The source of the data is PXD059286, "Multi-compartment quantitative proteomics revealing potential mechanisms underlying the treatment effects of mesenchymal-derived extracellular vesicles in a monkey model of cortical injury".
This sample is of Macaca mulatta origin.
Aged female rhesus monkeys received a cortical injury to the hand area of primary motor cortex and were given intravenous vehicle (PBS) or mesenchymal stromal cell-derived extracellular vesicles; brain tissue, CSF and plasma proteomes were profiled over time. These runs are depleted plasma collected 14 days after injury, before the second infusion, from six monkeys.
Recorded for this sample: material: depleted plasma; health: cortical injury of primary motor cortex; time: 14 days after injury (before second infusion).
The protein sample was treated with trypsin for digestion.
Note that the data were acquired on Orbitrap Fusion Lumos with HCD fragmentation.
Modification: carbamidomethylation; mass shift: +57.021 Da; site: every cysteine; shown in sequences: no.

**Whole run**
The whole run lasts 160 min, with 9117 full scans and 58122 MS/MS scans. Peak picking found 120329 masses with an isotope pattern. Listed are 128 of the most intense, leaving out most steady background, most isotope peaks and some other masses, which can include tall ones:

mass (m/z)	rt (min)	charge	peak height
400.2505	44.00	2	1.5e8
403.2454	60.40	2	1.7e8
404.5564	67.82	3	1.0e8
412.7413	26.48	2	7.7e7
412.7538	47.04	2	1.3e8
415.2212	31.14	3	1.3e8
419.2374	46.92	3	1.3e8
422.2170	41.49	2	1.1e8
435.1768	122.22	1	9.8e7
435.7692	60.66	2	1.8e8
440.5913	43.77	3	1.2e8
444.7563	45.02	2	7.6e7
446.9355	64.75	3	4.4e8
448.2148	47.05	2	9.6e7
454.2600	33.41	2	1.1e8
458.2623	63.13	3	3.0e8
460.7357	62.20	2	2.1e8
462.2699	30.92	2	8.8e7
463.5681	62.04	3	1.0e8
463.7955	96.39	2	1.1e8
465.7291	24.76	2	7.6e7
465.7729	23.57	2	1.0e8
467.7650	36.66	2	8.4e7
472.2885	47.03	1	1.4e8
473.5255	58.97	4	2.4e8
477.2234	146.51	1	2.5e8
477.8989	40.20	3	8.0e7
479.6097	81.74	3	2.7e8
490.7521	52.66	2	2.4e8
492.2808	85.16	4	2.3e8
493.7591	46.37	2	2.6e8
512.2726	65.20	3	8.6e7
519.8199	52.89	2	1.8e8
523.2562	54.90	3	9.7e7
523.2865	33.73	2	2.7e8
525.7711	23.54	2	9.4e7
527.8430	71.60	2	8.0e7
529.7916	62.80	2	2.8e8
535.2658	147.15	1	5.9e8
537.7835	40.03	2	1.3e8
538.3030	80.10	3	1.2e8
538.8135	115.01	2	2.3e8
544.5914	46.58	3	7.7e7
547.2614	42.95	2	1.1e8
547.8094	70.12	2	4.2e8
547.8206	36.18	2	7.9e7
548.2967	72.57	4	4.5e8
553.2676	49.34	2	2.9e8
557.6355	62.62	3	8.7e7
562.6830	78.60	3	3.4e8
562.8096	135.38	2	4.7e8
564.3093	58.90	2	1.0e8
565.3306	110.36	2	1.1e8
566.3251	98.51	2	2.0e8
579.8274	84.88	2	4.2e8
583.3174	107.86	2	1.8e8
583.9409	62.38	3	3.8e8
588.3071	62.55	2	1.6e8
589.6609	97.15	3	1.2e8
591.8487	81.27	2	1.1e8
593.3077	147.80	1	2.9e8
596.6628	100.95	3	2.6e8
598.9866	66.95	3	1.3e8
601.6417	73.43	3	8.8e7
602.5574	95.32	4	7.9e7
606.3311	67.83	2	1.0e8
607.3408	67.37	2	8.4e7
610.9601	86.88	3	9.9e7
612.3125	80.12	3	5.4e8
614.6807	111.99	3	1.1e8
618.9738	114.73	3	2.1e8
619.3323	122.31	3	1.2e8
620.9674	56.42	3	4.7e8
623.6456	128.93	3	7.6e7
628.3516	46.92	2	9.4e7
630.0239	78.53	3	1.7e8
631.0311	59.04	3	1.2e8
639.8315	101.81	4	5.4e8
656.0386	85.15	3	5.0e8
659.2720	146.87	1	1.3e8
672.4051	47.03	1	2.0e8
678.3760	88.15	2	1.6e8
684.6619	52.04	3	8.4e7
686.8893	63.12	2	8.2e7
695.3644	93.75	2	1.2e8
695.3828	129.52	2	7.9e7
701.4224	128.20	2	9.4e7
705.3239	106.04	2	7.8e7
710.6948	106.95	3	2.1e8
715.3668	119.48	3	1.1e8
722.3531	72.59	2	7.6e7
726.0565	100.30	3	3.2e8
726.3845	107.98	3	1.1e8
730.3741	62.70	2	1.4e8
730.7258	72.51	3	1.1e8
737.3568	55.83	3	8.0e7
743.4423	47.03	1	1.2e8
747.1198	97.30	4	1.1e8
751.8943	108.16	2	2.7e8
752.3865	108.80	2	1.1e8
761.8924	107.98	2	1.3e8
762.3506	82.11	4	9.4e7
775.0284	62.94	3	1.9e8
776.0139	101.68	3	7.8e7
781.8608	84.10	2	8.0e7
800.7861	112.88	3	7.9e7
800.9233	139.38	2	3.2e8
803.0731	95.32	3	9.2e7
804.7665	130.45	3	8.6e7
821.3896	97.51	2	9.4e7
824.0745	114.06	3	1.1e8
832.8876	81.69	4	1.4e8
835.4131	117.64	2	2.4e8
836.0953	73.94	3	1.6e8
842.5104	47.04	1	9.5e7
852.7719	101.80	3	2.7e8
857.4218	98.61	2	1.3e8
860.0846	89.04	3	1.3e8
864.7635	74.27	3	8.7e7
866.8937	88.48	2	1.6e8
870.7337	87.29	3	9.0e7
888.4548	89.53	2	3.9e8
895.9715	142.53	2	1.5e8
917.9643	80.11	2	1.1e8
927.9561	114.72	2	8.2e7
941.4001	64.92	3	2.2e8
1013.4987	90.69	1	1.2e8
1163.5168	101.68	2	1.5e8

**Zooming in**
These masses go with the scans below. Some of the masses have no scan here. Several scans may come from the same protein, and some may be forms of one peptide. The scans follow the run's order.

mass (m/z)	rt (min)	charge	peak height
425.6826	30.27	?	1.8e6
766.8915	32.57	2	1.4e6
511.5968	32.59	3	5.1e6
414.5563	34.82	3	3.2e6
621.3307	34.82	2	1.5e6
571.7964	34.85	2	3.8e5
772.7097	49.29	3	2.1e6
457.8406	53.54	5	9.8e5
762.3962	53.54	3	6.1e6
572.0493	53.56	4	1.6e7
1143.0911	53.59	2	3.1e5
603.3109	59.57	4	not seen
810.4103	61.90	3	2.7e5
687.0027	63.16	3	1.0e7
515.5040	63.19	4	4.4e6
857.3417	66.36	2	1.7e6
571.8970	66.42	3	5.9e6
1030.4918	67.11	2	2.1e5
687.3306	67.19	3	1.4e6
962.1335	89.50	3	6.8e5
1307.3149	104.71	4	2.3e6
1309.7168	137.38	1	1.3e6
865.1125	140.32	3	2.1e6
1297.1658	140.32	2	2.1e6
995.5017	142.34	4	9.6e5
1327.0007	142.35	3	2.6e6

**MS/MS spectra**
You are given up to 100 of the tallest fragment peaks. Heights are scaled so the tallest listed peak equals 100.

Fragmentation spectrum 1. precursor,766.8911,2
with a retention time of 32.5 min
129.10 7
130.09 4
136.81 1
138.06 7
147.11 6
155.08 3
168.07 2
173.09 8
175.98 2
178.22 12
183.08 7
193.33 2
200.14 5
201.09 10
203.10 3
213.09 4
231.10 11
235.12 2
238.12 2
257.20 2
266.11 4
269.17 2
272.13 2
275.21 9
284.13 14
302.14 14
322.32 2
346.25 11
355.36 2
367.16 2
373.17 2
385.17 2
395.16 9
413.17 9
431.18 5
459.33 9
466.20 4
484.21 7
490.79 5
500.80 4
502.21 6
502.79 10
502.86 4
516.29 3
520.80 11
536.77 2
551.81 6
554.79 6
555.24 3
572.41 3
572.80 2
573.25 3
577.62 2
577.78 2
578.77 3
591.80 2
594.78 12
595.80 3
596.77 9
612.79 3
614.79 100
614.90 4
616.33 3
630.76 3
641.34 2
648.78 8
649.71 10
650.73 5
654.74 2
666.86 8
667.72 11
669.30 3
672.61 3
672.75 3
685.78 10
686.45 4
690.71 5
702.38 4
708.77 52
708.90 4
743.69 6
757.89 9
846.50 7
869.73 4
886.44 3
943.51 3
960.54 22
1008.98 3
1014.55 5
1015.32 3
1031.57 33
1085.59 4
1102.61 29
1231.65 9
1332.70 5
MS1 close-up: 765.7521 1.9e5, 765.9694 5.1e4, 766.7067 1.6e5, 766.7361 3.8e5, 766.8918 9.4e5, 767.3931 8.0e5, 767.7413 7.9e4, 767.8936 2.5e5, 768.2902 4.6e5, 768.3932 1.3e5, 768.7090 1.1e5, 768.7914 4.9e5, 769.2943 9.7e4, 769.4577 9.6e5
Fragment assignments:
y1 +K: 147.11
y2 +K: 275.21
y3 +A: 346.25
y4 +L: 459.33
y5 +L: 572.41
y6 +N: 686.45
y7 +C: 846.50
y8 +N: 960.54
y9 +A: 1031.57
y9++: 516.29
y10 +A: 1102.61
y10++: 551.81
y11 +E: 1231.65
y11++: 616.33
y12 +T: 1332.70
y12++: 666.86
y13++ +A: 702.38
b2 +EA: 201.09
b3 +T: 302.14
b4 +E: 431.18
b5 +A: 502.21
b6 +A: 573.25
y1-H2O: 129.10
y1-NH3: 130.09
y2-H2O: 257.20
y8-NH3: 943.51
y9-NH3: 1014.55
y10-NH3: 1085.59
b2-H2O: 183.08
b3-H2O: 284.13
b4-H2O: 413.17
b5-H2O: 484.21
b6-H2O: 555.24
b7-H2O: 669.30
a2: 173.09
parent-H2O++: 757.89
AK internal: 200.14
TE-CO internal: 203.10
TE-H2O internal: 213.09
TE internal: 231.10
EAA internal: 272.13
ATEA internal: 373.17
Best match: EATEAANCNLLAKK (high, 99%)
Source protein: Alpha-2-HS-glycoprotein (AHSG, F6WRS6)

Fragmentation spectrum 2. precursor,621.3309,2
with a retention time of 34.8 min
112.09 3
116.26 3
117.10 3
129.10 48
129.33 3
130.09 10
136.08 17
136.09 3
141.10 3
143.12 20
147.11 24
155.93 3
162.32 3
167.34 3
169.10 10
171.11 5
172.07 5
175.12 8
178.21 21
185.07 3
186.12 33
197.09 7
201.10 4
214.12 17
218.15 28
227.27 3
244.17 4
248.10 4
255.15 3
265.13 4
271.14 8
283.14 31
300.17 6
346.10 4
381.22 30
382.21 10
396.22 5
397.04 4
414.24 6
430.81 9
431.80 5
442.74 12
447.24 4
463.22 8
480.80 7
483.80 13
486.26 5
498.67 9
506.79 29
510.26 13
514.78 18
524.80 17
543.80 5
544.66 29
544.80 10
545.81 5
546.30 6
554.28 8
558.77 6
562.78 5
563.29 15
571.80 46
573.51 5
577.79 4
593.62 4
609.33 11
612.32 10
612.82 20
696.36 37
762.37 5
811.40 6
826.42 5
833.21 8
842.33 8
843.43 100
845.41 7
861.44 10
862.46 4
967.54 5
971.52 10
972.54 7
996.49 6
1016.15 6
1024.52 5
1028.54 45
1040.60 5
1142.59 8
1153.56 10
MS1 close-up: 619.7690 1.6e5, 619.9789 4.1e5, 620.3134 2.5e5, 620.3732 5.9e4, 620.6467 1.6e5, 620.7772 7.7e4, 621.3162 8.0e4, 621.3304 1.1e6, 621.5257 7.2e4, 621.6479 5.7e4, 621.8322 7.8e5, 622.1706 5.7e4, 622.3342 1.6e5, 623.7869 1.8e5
Fragment assignments:
y1 +K: 147.11
y2 +A: 218.15
y3 +Y: 381.22
y4 +E: 510.26
y5 +V: 609.33
y6 +S: 696.36
y7 +F: 843.43
y8 +K: 971.52
y8++: 486.26
y9 +G: 1028.54
y9++: 514.78
y10 +N: 1142.59
y10++: 571.80
b2 +VN: 214.12
b3 +G: 271.14
b5 +KF: 546.30
b8 +SVE: 861.44
b9 +Y: 1024.52
y1-H2O: 129.10
y1-NH3: 130.09
y10-NH3++: 563.29
b2-NH3: 197.09
b4-NH3: 382.21
a2: 186.12
parent-H2O++: 612.32
parent-NH3++: 612.82
NG internal: 172.07
NGK internal: 300.17
NGKF internal: 447.24
FSVE internal: 463.22
Imm-Y: 136.08
Best match: VNGKFSVEYAK (high, 99%)
Source protein: Alpha-2-HS-glycoprotein (AHSG, F6WRS6)

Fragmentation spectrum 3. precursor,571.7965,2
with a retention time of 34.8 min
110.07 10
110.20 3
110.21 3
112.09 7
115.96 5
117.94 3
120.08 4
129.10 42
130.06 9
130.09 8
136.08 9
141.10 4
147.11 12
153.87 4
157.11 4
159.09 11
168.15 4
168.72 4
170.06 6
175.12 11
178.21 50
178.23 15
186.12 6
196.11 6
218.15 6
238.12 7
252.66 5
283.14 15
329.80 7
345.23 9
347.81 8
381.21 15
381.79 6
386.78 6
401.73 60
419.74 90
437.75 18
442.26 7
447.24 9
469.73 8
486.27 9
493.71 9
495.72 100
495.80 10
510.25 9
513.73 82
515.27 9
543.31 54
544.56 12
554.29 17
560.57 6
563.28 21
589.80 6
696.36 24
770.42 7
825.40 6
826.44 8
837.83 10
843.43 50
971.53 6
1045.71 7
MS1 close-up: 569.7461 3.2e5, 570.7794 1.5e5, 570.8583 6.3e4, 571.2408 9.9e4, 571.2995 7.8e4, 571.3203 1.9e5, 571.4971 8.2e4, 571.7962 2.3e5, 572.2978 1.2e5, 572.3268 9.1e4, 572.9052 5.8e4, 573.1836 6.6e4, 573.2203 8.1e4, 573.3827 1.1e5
Relative to scan 2, the neutral mass is about 99.07 Da lighter. The two peak together, so the shorter may have broken off the longer in the ion source. Recurring here: that scan's y1, y2, y3, y4, y6, y7, y8 and y8++. Moved by the same mass: scan 2's b5 to 447.24 (b4 here).
Fragment assignments:
y1 +K: 147.11
y2 +A: 218.15
y3 +Y: 381.21
y4 +E: 510.25
y6 +SV: 696.36
y7 +F: 843.43
y8 +K: 971.53
y8++: 486.27
b4: 447.24
y1-H2O: 129.10
y1-NH3: 130.09
y7-H2O: 825.40
b3-NH3: 283.14
parent-NH3++: 563.28
Imm-F: 120.08
Imm-Y: 136.08
Best match: NGKFSVEYAK (high, 99%)
Source protein: Alpha-2-HS-glycoprotein (AHSG, F6WRS6)

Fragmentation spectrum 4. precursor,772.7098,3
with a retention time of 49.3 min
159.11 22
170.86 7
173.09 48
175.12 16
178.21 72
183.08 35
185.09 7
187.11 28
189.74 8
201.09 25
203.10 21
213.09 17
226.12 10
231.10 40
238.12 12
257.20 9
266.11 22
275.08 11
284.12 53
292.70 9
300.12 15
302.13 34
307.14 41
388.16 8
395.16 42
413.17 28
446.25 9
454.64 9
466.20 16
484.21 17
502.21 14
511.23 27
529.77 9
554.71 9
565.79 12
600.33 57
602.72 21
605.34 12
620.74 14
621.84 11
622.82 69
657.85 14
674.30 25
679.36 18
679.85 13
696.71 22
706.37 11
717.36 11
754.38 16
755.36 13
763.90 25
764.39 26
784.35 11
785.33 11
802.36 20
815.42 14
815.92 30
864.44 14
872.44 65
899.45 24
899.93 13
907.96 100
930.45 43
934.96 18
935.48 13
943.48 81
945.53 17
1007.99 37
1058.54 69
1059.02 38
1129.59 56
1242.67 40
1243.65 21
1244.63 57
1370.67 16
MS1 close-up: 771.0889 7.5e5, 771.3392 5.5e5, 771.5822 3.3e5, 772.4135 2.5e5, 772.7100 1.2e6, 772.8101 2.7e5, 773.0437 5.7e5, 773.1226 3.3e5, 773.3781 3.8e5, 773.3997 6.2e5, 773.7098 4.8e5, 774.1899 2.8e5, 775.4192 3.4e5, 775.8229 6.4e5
Against scan 1, this peptide measures about 783.34 Da heavier. Shared peaks include scan 1's b2, b3 and b5. Moved by the same mass, divided by the ion's charge: that scan's y1 to 930.45 (y7 here), y2 to 1058.54 (y8 here), y3 to 1129.59 (y9 here), y4 to 1242.67 (y10 here), y9++ to 907.96 (y15++ here).
Fragment assignments:
y2 +CK: 307.14
y4 +GF: 511.23
y5 +Y: 674.30
y6 +Q: 802.36
y7 +K: 930.45
y8 +K: 1058.54
y8++: 529.77
y9 +A: 1129.59
y10 +L: 1242.67
y10++: 621.84
y13++ +CNL: 815.42
y14++ +N: 872.44
y15++ +A: 907.96
y16++ +A: 943.48
y17++ +E: 1007.99
b2 +EA: 201.09
b3 +T: 302.13
b5 +EA: 502.21
y6-NH3: 785.33
y15-NH3++: 899.45
y16-NH3++: 934.96
b2-H2O: 183.08
b3-H2O: 284.12
b4-H2O: 413.17
b5-H2O: 484.21
a2: 173.09
TE-CO internal: 203.10
TE-H2O internal: 213.09
TE internal: 231.10
KK internal: 257.20
NC internal: 275.08
CNL internal: 388.16
Best match: EATEAANCNLLAKKQYGFCK (high, 99%)
Source protein: Alpha-2-HS-glycoprotein (AHSG, F6WRS6)

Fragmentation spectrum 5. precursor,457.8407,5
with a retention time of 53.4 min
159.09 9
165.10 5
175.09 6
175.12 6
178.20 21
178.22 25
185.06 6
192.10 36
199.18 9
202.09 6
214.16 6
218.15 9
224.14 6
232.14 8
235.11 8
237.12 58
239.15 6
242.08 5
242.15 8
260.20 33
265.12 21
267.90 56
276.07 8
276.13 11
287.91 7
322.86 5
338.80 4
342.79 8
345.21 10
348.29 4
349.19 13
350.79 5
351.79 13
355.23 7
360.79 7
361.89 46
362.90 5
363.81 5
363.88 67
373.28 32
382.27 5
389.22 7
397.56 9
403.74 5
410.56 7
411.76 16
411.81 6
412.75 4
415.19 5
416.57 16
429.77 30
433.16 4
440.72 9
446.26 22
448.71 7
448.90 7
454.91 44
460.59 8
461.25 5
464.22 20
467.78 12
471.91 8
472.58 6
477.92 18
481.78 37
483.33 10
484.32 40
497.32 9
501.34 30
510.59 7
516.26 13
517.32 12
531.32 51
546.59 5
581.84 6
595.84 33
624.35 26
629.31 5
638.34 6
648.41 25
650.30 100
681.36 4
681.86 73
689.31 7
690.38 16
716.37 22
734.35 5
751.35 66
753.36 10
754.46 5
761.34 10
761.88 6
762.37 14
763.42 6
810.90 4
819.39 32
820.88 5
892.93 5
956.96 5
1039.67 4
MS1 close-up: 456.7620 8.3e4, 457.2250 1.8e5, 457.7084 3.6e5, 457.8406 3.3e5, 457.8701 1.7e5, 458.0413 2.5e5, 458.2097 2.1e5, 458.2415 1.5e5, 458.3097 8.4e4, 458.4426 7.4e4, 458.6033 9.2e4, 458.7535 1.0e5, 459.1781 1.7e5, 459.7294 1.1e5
Fragment assignments:
y2 +LK: 260.20
y3 +L: 373.28
y4 +Q: 501.34
y5 +F: 648.41
b4: 497.32
b6 +KE: 754.46
b7++ +H: 446.26
b8++ +A: 481.78
b9++ +V: 531.32
b10++ +E: 595.84
b10+++: 397.56
b11++ +G: 624.35
b11+++: 416.57
b12++ +D: 681.86
b12+++: 454.91
b13++ +C: 761.88
b14++ +D: 819.39
b14+++: 546.59
b15++ +F: 892.93
b16++ +Q: 956.96
y4-H2O: 483.33
y4-NH3: 484.32
b2-NH3: 239.15
b13-NH3++: 753.36
QLL internal: 355.23
FQL internal: 389.22
Best match: VRQLKEHAVEGDCDFQLLK (high, 99%)
Source protein: Alpha-2-HS-glycoprotein (AHSG, F6WRS6)

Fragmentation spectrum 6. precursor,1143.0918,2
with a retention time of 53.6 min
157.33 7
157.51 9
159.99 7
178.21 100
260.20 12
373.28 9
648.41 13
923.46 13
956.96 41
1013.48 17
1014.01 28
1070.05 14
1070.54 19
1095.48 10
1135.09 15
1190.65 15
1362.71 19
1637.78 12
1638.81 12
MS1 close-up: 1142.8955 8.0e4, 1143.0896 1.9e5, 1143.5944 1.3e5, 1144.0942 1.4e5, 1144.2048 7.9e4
The same neutral mass as scan 5, in a different charge state and at about the same time. Recurring here: scan 5's b16++, y2, y3 and y5.
Fragment assignments:
y2 +LK: 260.20
y3 +L: 373.28
y5 +FQ: 648.41
y7 +CD: 923.46
b10: 1190.65
b12 +GD: 1362.71
b14 +CD: 1637.78
b16++ +FQ: 956.96
b17++ +L: 1013.48
b18++ +L: 1070.05
Best match: VRQLKEHAVEGDCDFQLLK (fairly high, 90%)
Source protein: Alpha-2-HS-glycoprotein (AHSG, F6WRS6)

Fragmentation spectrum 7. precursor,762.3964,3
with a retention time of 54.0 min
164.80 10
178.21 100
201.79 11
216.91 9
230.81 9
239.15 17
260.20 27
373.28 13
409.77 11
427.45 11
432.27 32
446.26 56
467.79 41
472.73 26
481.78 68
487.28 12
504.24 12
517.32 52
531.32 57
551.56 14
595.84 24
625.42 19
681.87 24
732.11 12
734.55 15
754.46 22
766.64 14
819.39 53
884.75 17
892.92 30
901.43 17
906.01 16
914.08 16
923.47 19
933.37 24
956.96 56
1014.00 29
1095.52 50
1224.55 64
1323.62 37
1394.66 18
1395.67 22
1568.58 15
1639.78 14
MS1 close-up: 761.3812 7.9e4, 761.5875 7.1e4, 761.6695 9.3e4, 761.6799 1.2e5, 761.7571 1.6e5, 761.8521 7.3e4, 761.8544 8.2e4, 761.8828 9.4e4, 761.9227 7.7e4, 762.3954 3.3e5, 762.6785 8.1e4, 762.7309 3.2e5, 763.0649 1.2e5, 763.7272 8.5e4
Same neutral mass as scan 5, at another charge. Recurring here: scan 5's b9++, b10++, b12++, b14++, b15++, b16++, y2 and y3.
Fragment assignments:
y2 +LK: 260.20
y3 +L: 373.28
y7: 923.47
y9 +GD: 1095.52
y10 +E: 1224.55
y11 +V: 1323.62
y12 +A: 1394.66
b5: 625.42
b6 +E: 754.46
b7++ +H: 446.26
b8++ +A: 481.78
b9++ +V: 531.32
b10++ +E: 595.84
b12++ +GD: 681.87
b14++ +CD: 819.39
b15++ +F: 892.92
b16++ +Q: 956.96
b2-NH3: 239.15
y12 isotope: 1395.67
Best match: VRQLKEHAVEGDCDFQLLK (high, 99%)
Source protein: Alpha-2-HS-glycoprotein (AHSG, F6WRS6)

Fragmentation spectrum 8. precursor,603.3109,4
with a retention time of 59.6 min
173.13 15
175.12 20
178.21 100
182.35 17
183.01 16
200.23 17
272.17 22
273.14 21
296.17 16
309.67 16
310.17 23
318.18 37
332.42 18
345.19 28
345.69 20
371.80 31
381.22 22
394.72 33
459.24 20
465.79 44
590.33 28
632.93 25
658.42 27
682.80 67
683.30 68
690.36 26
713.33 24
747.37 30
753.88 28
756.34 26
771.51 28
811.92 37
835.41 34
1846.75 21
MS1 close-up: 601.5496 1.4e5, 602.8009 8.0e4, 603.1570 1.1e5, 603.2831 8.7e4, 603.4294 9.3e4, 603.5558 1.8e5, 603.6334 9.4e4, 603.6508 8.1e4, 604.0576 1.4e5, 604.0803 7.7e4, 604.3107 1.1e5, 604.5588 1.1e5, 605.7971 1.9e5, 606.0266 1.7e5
Fragment assignments:
y3 +NGK: 318.18
y6 +LKV: 658.42
y7 +L: 771.51
y13++: 747.37
b5++: 309.67
b6++ +A: 345.19
b7++ +V: 394.72
b12++: 682.80
Best match: QLKE[-18.0106]HAVEGDCDFQLLKVNGK (very low, 35%)
Source protein: Alpha-2-HS-glycoprotein (AHSG, F6WRS6), if the peptide is right

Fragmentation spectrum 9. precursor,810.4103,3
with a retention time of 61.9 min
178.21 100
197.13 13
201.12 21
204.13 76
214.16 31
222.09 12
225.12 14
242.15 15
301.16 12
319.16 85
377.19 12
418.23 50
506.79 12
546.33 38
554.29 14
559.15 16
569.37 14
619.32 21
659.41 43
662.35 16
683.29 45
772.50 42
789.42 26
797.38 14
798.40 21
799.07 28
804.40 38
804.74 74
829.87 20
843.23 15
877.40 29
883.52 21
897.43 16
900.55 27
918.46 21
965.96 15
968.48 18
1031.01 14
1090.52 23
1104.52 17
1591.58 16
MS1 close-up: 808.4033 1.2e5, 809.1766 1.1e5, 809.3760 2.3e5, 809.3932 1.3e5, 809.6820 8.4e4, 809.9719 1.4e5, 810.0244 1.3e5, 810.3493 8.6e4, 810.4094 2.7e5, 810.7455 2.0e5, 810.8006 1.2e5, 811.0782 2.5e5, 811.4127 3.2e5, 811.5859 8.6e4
Fragment assignments:
y2 +GK: 204.13
y3 +N[+0.9840]: 319.16
y4 +V: 418.23
y5 +K: 546.33
y6 +L: 659.41
y7 +L: 772.50
y8 +Q: 900.55
y16++: 897.43
y17++ +H: 965.96
b2 +QL: 242.15
y8-NH3: 883.52
b2-NH3: 225.12
b5-NH3: 619.32
b7-NH3: 789.42
b8-NH3: 918.46
b10-NH3: 1090.52
b12-NH3++: 683.29
b15-NH3++: 877.40
a2: 214.16
parent-H2O+++: 804.40
parent-NH3+++: 804.74
Best match: QLKEHAVEGDCDFQLLKVN[+0.9840]GK (high, 99%)
Source protein: Alpha-2-HS-glycoprotein (AHSG, F6WRS6)

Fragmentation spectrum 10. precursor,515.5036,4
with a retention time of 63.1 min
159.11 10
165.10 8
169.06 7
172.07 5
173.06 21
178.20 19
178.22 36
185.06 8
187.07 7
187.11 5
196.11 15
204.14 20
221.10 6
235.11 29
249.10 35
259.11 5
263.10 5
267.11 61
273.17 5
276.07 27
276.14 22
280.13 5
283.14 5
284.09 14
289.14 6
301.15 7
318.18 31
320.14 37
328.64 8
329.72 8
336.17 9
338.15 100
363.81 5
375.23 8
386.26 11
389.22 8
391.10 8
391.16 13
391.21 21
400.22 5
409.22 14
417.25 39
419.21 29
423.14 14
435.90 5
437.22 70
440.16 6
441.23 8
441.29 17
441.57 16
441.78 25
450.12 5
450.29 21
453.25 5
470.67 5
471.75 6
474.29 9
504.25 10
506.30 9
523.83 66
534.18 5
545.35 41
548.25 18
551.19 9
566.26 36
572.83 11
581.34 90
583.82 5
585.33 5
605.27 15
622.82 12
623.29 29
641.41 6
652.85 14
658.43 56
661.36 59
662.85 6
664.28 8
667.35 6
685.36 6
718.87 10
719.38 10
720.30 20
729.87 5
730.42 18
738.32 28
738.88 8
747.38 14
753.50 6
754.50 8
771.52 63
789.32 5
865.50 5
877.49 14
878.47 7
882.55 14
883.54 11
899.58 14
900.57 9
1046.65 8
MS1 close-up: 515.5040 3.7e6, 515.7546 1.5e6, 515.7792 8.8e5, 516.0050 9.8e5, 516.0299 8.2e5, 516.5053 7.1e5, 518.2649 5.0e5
Fragment assignments:
y2 +GK: 204.14
y3 +N: 318.18
y4 +V: 417.25
y5 +K: 545.35
y5++: 273.17
y6 +L: 658.43
y6++: 329.72
y7 +L: 771.52
y7++: 386.26
y8 +Q: 899.58
y8++: 450.29
y9 +F: 1046.65
y9++: 523.83
y10++ +D: 581.34
y11++ +C: 661.36
y12++ +D: 718.87
y13++ +G: 747.38
b2 +EH: 267.11
b3 +A: 338.15
b4 +V: 437.22
b5 +E: 566.26
b6 +G: 623.29
b7 +D: 738.32
y2-NH3: 187.11
y3-NH3: 301.15
y4-NH3: 400.22
y6-NH3: 641.41
y7-NH3: 754.50
y8-NH3: 882.55
y8-NH3++: 441.78
y10-NH3++: 572.83
y11-NH3++: 652.85
y13-NH3++: 738.88
b2-H2O: 249.10
b3-H2O: 320.14
b4-H2O: 419.21
b6-H2O: 605.27
b7-H2O: 720.30
a4: 409.22
EG-H2O internal: 169.06
NG internal: 172.07
GD internal: 173.06
EG internal: 187.07
DF-CO internal: 235.11
DF internal: 263.10
DC internal: 276.07
FQ internal: 276.14
FQL internal: 389.22
DFQ internal: 391.16
CDF internal: 423.14
DFQL internal: 504.25
CDFQ internal: 551.19
y12++ isotope: 719.38
Best match: EHAVEGDCDFQLLKVNGK (high, 99%)
Source protein: Alpha-2-HS-glycoprotein (AHSG, F6WRS6)

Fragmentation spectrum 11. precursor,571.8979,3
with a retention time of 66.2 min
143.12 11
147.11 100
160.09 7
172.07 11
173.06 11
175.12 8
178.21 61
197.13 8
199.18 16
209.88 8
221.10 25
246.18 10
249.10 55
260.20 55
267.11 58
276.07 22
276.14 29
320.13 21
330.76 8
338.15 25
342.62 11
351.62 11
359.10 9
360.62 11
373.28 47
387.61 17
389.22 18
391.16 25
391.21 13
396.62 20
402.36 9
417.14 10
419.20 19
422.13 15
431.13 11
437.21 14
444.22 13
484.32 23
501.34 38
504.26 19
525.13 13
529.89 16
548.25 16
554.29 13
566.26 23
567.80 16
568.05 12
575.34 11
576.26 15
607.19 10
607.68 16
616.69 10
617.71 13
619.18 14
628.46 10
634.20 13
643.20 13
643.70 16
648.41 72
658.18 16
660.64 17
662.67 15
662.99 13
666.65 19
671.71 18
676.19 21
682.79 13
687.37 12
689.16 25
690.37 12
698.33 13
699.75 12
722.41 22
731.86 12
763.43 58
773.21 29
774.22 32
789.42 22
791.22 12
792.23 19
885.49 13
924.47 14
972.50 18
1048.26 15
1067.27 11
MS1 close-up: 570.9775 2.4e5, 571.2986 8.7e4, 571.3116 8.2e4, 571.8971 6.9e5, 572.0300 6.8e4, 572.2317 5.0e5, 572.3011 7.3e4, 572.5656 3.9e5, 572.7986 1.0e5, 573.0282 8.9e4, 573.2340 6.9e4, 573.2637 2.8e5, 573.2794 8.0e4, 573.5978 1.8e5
Compared with scan 10, this peptide measures about 345.31 Da lighter. Recurring here: that scan's b2, b3 and b4.
Fragment assignments:
y1 +K: 147.11
y2 +L: 260.20
y3 +L: 373.28
y4 +Q: 501.34
y5 +F: 648.41
y6 +D: 763.43
b2 +EH: 267.11
b3 +A: 338.15
b4 +V: 437.21
b6 +E[+52.9115]G: 676.19
b7 +D: 791.22
b10++ +CDF: 607.19
y4-NH3: 484.32
b2-H2O: 249.10
b3-H2O: 320.13
b4-H2O: 419.20
b6-H2O: 658.18
b7-H2O: 773.21
b9-H2O: 1048.26
GD internal: 173.06
DC internal: 276.07
FQ internal: 276.14
FQL internal: 389.22
DFQ internal: 391.16
Best match: EHAVEGDCDFQLLK with an iron(III) ion in place of three protons (+52.911 Da); the site is not settled (fairly high, 90%)
Source protein: Alpha-2-HS-glycoprotein (AHSG, F6WRS6)

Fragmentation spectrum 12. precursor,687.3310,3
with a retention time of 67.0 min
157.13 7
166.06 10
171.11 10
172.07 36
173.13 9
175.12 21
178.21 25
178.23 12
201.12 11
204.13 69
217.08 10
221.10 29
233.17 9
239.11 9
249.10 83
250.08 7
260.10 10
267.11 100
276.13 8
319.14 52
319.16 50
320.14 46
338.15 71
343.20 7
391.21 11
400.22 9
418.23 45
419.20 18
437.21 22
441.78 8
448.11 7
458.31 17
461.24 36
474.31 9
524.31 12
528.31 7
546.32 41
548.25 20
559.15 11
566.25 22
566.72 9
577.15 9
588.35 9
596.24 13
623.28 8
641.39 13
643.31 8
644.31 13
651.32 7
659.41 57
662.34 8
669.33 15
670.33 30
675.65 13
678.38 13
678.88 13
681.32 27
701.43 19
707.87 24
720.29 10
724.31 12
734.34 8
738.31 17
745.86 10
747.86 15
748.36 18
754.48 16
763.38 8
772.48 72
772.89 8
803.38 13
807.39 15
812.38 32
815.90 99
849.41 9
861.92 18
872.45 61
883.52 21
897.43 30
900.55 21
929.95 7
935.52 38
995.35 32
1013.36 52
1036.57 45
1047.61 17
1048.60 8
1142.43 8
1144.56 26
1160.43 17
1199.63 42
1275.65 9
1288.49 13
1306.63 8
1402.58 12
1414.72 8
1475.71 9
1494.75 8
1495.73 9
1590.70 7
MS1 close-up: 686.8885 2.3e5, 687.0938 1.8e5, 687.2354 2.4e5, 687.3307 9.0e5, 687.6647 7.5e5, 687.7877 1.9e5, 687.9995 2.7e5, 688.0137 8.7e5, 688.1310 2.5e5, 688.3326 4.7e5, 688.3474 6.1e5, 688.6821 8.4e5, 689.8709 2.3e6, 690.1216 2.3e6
Against scan 10, this peptide measures about 0.99 Da heavier. Recurring here: scan 10's b2, b3, b4, b5, b6, b7 and y2. Moved by the same mass: scan 10's y3 to 319.16, y4 to 418.23, y5 to 546.32, y6 to 659.41, y8 to 900.55.
Fragment assignments:
y2 +GK: 204.13
y3 +N[+0.9840]: 319.16
y4 +V: 418.23
y5 +K: 546.32
y6 +L: 659.41
y7 +L: 772.48
y8 +Q: 900.55
y9 +F: 1047.61
y9++: 524.31
y13++: 747.86
y14++ +E: 812.38
y15++ +V: 861.92
y16++ +A: 897.43
y17+++ +H: 644.31
b2 +EH: 267.11
b3 +A: 338.15
b4 +V: 437.21
b5 +E: 566.25
b6 +G: 623.28
b7 +D: 738.31
b9 +CD: 1013.36
b10 +F: 1160.43
b11 +Q: 1288.49
y4-H2O: 400.22
y8-NH3: 883.52
y14-H2O++: 803.38
b2-H2O: 249.10
b3-H2O: 320.14
b4-H2O: 419.20
b5-H2O: 548.25
b7-H2O: 720.29
b9-H2O: 995.35
b10-H2O: 1142.43
a2: 239.11
parent-H2O+++: 681.32
AV internal: 171.11
FQ internal: 276.13
KVN[+0.9840] internal: 343.20
GDCD internal: 448.11
y13++ isotope: 748.36
Best match: EHAVEGDCDFQLLKVN[+0.9840]GK (high, 99%)
Source protein: Alpha-2-HS-glycoprotein (AHSG, F6WRS6)

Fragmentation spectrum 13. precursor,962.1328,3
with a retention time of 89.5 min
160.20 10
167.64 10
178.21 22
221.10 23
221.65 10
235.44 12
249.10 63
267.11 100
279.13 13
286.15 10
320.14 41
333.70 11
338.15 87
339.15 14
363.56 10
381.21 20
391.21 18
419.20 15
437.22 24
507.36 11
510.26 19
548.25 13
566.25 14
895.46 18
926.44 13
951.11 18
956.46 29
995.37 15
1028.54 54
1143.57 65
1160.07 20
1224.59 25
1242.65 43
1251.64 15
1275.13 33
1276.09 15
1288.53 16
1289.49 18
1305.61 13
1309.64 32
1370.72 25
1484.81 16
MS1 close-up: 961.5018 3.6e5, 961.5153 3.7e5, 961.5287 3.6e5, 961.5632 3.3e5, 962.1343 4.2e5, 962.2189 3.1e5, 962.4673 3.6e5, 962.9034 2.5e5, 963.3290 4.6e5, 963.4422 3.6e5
Relative to scan 12, the neutral mass is about 824.41 Da heavier. The peaks in common include scan 12's b2, b3, b4 and b5. Moved by the same mass, divided by the ion's charge: scan 12's y2 to 1028.54 (y9 here), y3 to 1143.57 (y10 here), y4 to 1242.65 (y11 here), y5 to 1370.72 (y12 here), y13++ to 1160.07 (y20++ here).
Fragment assignments:
y3 +YAK: 381.21
y9: 1028.54
y10 +N[+0.9840]: 1143.57
y11 +V: 1242.65
y12 +K: 1370.72
y20++: 1160.07
y21++ +E: 1224.59
y23++ +AV: 1309.64
b2 +EH: 267.11
b3 +A: 338.15
b4 +V: 437.22
b5 +E: 566.25
b2-H2O: 249.10
b3-H2O: 320.14
b4-H2O: 419.20
b5-H2O: 548.25
b9-H2O: 995.37
parent-NH3+++: 956.46
Best match: EHAVEGDCDFQLLKVN[+0.9840]GKFSVEYAK (fairly high, 90%)
Source protein: Alpha-2-HS-glycoprotein (AHSG, F6WRS6)

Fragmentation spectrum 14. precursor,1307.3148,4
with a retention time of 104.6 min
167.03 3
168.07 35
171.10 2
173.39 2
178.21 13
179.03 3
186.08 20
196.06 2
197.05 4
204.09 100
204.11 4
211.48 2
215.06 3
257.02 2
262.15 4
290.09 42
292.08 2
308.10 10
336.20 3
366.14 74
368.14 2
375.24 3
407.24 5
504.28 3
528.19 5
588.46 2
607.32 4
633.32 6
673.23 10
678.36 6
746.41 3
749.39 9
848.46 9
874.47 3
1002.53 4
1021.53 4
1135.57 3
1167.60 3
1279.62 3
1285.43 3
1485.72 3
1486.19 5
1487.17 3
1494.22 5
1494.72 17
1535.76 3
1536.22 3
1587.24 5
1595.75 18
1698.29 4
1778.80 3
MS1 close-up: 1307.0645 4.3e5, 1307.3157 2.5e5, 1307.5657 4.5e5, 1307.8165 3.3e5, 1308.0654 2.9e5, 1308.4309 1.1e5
Fragment assignments:
y2 +SR: 262.15
y3 +I: 375.24
y4 +E: 504.28
y5 +E: 633.32
y6 +L: 746.41
y7 +Q: 874.47
y8 +F: 1021.53
y9 +N: 1135.57
y11 +GS: 1279.62
b3 +VVH: 336.20
b4 +A: 407.24
b6 +AE: 607.32
b7 +A: 678.36
b8 +A: 749.39
b9 +V: 848.46
b12 +TAF: 1167.60
b11-H2O: 1002.53
ox HexNAc-2H2O: 168.07
ox HexNAc-H2O: 186.08
ox HexNAc: 204.09
ox NeuGc-H2O: 290.09
ox NeuGc: 308.10
ox HexHexNAc: 366.14
ox Hex2HexNAc: 528.19
Y0++: 1494.22
Y1++: 1595.75
Y0++ isotope: 1494.72
Best match: VVHAAEAAVTAFNAQNN[+2236.7623]GSNFQLEEISR with an M+2 precursor (fairly high, 90%)
Source protein: Alpha-2-HS-glycoprotein (AHSG, F6WRS6)

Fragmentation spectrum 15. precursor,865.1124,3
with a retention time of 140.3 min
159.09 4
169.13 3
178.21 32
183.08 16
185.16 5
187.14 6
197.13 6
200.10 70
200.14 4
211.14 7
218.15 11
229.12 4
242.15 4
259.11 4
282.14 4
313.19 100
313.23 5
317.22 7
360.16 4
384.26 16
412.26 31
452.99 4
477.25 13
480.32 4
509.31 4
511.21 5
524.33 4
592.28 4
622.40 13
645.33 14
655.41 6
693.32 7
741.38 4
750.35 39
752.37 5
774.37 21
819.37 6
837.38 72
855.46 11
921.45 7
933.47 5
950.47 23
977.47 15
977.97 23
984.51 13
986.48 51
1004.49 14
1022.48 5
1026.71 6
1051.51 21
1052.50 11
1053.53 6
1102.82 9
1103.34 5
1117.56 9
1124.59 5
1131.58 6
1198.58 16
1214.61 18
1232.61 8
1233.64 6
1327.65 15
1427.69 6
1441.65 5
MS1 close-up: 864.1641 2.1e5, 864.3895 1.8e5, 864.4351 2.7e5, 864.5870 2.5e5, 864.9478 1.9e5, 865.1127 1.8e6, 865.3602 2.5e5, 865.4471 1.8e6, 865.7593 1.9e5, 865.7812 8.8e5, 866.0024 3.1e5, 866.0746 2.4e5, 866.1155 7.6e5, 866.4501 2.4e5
Fragment assignments:
y2 +AK: 218.15
y3 +V: 317.22
y4 +C: 477.25
y5 +D: 592.28
y6 +T: 693.32
y7 +G: 750.35
y8 +S: 837.38
y9 +I: 950.47
y10 +T: 1051.51
y11 +F: 1198.58
y18++: 986.48
b2 +AQ: 200.10
b3 +L: 313.19
b4 +V: 412.26
b5 +P: 509.31
b6 +L: 622.40
y2-H2O: 200.14
y8-H2O: 819.37
y18-H2O++: 977.47
y18-NH3++: 977.97
b2-NH3: 183.08
a4: 384.26
VP-CO internal: 169.13
VP internal: 197.13
PL internal: 211.14
VE internal: 229.12
QL internal: 242.15
PPS internal: 282.14
PPSTYV internal: 645.33
Best match: AQLVPLPPSTYVEFTISGTDCVAK (high, 99%)
Source protein: Alpha-2-HS-glycoprotein (AHSG, F6WRS6)

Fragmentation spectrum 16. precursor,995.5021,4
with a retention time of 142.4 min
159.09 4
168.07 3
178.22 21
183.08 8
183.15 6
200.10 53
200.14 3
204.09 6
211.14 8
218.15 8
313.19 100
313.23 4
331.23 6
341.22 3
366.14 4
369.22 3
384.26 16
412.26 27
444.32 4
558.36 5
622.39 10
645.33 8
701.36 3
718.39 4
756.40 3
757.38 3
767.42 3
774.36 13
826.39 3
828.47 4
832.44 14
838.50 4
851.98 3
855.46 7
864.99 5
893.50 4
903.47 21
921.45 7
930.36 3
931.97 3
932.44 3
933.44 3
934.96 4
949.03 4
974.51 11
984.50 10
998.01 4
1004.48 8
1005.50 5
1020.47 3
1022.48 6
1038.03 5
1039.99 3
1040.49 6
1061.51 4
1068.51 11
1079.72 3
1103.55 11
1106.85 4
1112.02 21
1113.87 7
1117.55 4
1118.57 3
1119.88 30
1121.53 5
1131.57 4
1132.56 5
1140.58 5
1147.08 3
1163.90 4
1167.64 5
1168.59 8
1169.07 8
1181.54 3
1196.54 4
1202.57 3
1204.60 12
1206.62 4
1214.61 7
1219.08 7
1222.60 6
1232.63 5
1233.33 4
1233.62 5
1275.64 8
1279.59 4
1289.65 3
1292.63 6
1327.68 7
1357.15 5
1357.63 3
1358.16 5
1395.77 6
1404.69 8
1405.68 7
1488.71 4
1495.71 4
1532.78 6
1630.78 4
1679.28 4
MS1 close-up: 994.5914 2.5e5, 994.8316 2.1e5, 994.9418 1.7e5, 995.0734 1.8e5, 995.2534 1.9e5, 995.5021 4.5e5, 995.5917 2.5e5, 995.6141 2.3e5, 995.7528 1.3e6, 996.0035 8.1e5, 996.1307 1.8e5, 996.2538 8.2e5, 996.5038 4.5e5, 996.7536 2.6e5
Relative to scan 15, the neutral mass is about 1385.66 Da heavier. Recurring here: scan 15's b2, b3, b4, b6 and y2. Shifted by that mass, divided by the ion's charge: that scan's y18++ to 1679.28 (y31++ here).
Fragment assignments:
y2 +AK: 218.15
y3 +L: 331.23
y4 +L: 444.32
y5 +N: 558.36
y6 +C: 718.39
y7 +N: 832.44
y8 +A: 903.47
y9 +A: 974.51
y10 +E: 1103.55
y11 +T: 1204.60
y12 +A: 1275.64
y13 +E: 1404.69
y14 +K: 1532.78
y17++ +CVA: 931.97
y19++ +TD: 1039.99
y20++ +G: 1068.51
y21++ +S: 1112.02
y22++ +I: 1168.59
y23++ +T: 1219.08
y24++ +F: 1292.63
y25++ +E: 1357.15
y30++: 1630.78
y31++ +P: 1679.28
y31+++: 1119.88
b2 +AQ: 200.10
b3 +L: 313.19
b4 +V: 412.26
b6 +PL: 622.39
b11: 1167.64
b13 +VE: 1395.77
y2-H2O: 200.14
y6-NH3: 701.36
b2-NH3: 183.08
a4: 384.26
PL-CO internal: 183.15
PL internal: 211.14
QLV internal: 341.22
PPSTYV internal: 645.33
y19++ isotope: 1040.49
Best match: AQLVPLPPSTYVEFTISGTDCVAKEATEAANCNLLAK (high, 99%)
Source protein: Alpha-2-HS-glycoprotein (AHSG, F6WRS6)

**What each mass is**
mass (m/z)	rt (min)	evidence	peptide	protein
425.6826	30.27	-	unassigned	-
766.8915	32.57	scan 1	EATEAANCNLLAKK	AHSG
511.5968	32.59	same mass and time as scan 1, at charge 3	EATEAANCNLLAKK	AHSG
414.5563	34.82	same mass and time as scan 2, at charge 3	VNGKFSVEYAK	AHSG
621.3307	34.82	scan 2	VNGKFSVEYAK	AHSG
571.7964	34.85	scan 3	NGKFSVEYAK	AHSG
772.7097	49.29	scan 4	EATEAANCNLLAKKQYGFCK	AHSG
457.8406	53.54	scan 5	VRQLKEHAVEGDCDFQLLK	AHSG
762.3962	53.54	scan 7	VRQLKEHAVEGDCDFQLLK	AHSG
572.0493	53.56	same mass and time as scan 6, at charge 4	VRQLKEHAVEGDCDFQLLK	AHSG
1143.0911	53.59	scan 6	VRQLKEHAVEGDCDFQLLK	AHSG
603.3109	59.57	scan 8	QLKE[-18.0106]HAVEGDCDFQLLKVNGK (only a guess)	AHSG, if the peptide is right
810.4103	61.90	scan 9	QLKEHAVEGDCDFQLLKVN[+0.9840]GK	AHSG
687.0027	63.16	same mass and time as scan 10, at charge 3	EHAVEGDCDFQLLKVNGK	AHSG
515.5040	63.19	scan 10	EHAVEGDCDFQLLKVNGK	AHSG
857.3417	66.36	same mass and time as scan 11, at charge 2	EHAVEGDCDFQLLK and an iron(III) ion in place of three protons (+52.911 Da), position not fixed by the fragments	AHSG
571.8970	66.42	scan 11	EHAVEGDCDFQLLK and an iron(III) ion in place of three protons (+52.911 Da), position not fixed by the fragments	AHSG
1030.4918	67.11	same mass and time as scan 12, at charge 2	EHAVEGDCDFQLLKVN[+0.9840]GK	AHSG
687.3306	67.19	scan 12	EHAVEGDCDFQLLKVN[+0.9840]GK	AHSG
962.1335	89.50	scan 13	EHAVEGDCDFQLLKVN[+0.9840]GKFSVEYAK	AHSG
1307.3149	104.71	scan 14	VVHAAEAAVTAFNAQNN[+2236.7623]GSNFQLEEISR with an M+2 precursor	AHSG
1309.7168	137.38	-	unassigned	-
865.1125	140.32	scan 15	AQLVPLPPSTYVEFTISGTDCVAK	AHSG
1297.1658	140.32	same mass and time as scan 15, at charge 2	AQLVPLPPSTYVEFTISGTDCVAK	AHSG
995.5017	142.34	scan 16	AQLVPLPPSTYVEFTISGTDCVAKEATEAANCNLLAK	AHSG
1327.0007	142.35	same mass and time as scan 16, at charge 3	AQLVPLPPSTYVEFTISGTDCVAKEATEAANCNLLAK	AHSG

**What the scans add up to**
- Scans 1, 2, 3, 4, 5, 6, 7, 9, 10, 11, 12, 13, 14, 15 and 16: 12 peptides of Alpha-2-HS-glycoprotein (AHSG, F6WRS6). These scans cover residues 91-120 and 149-220 of its 356 residues. Scan 8 may belong here too.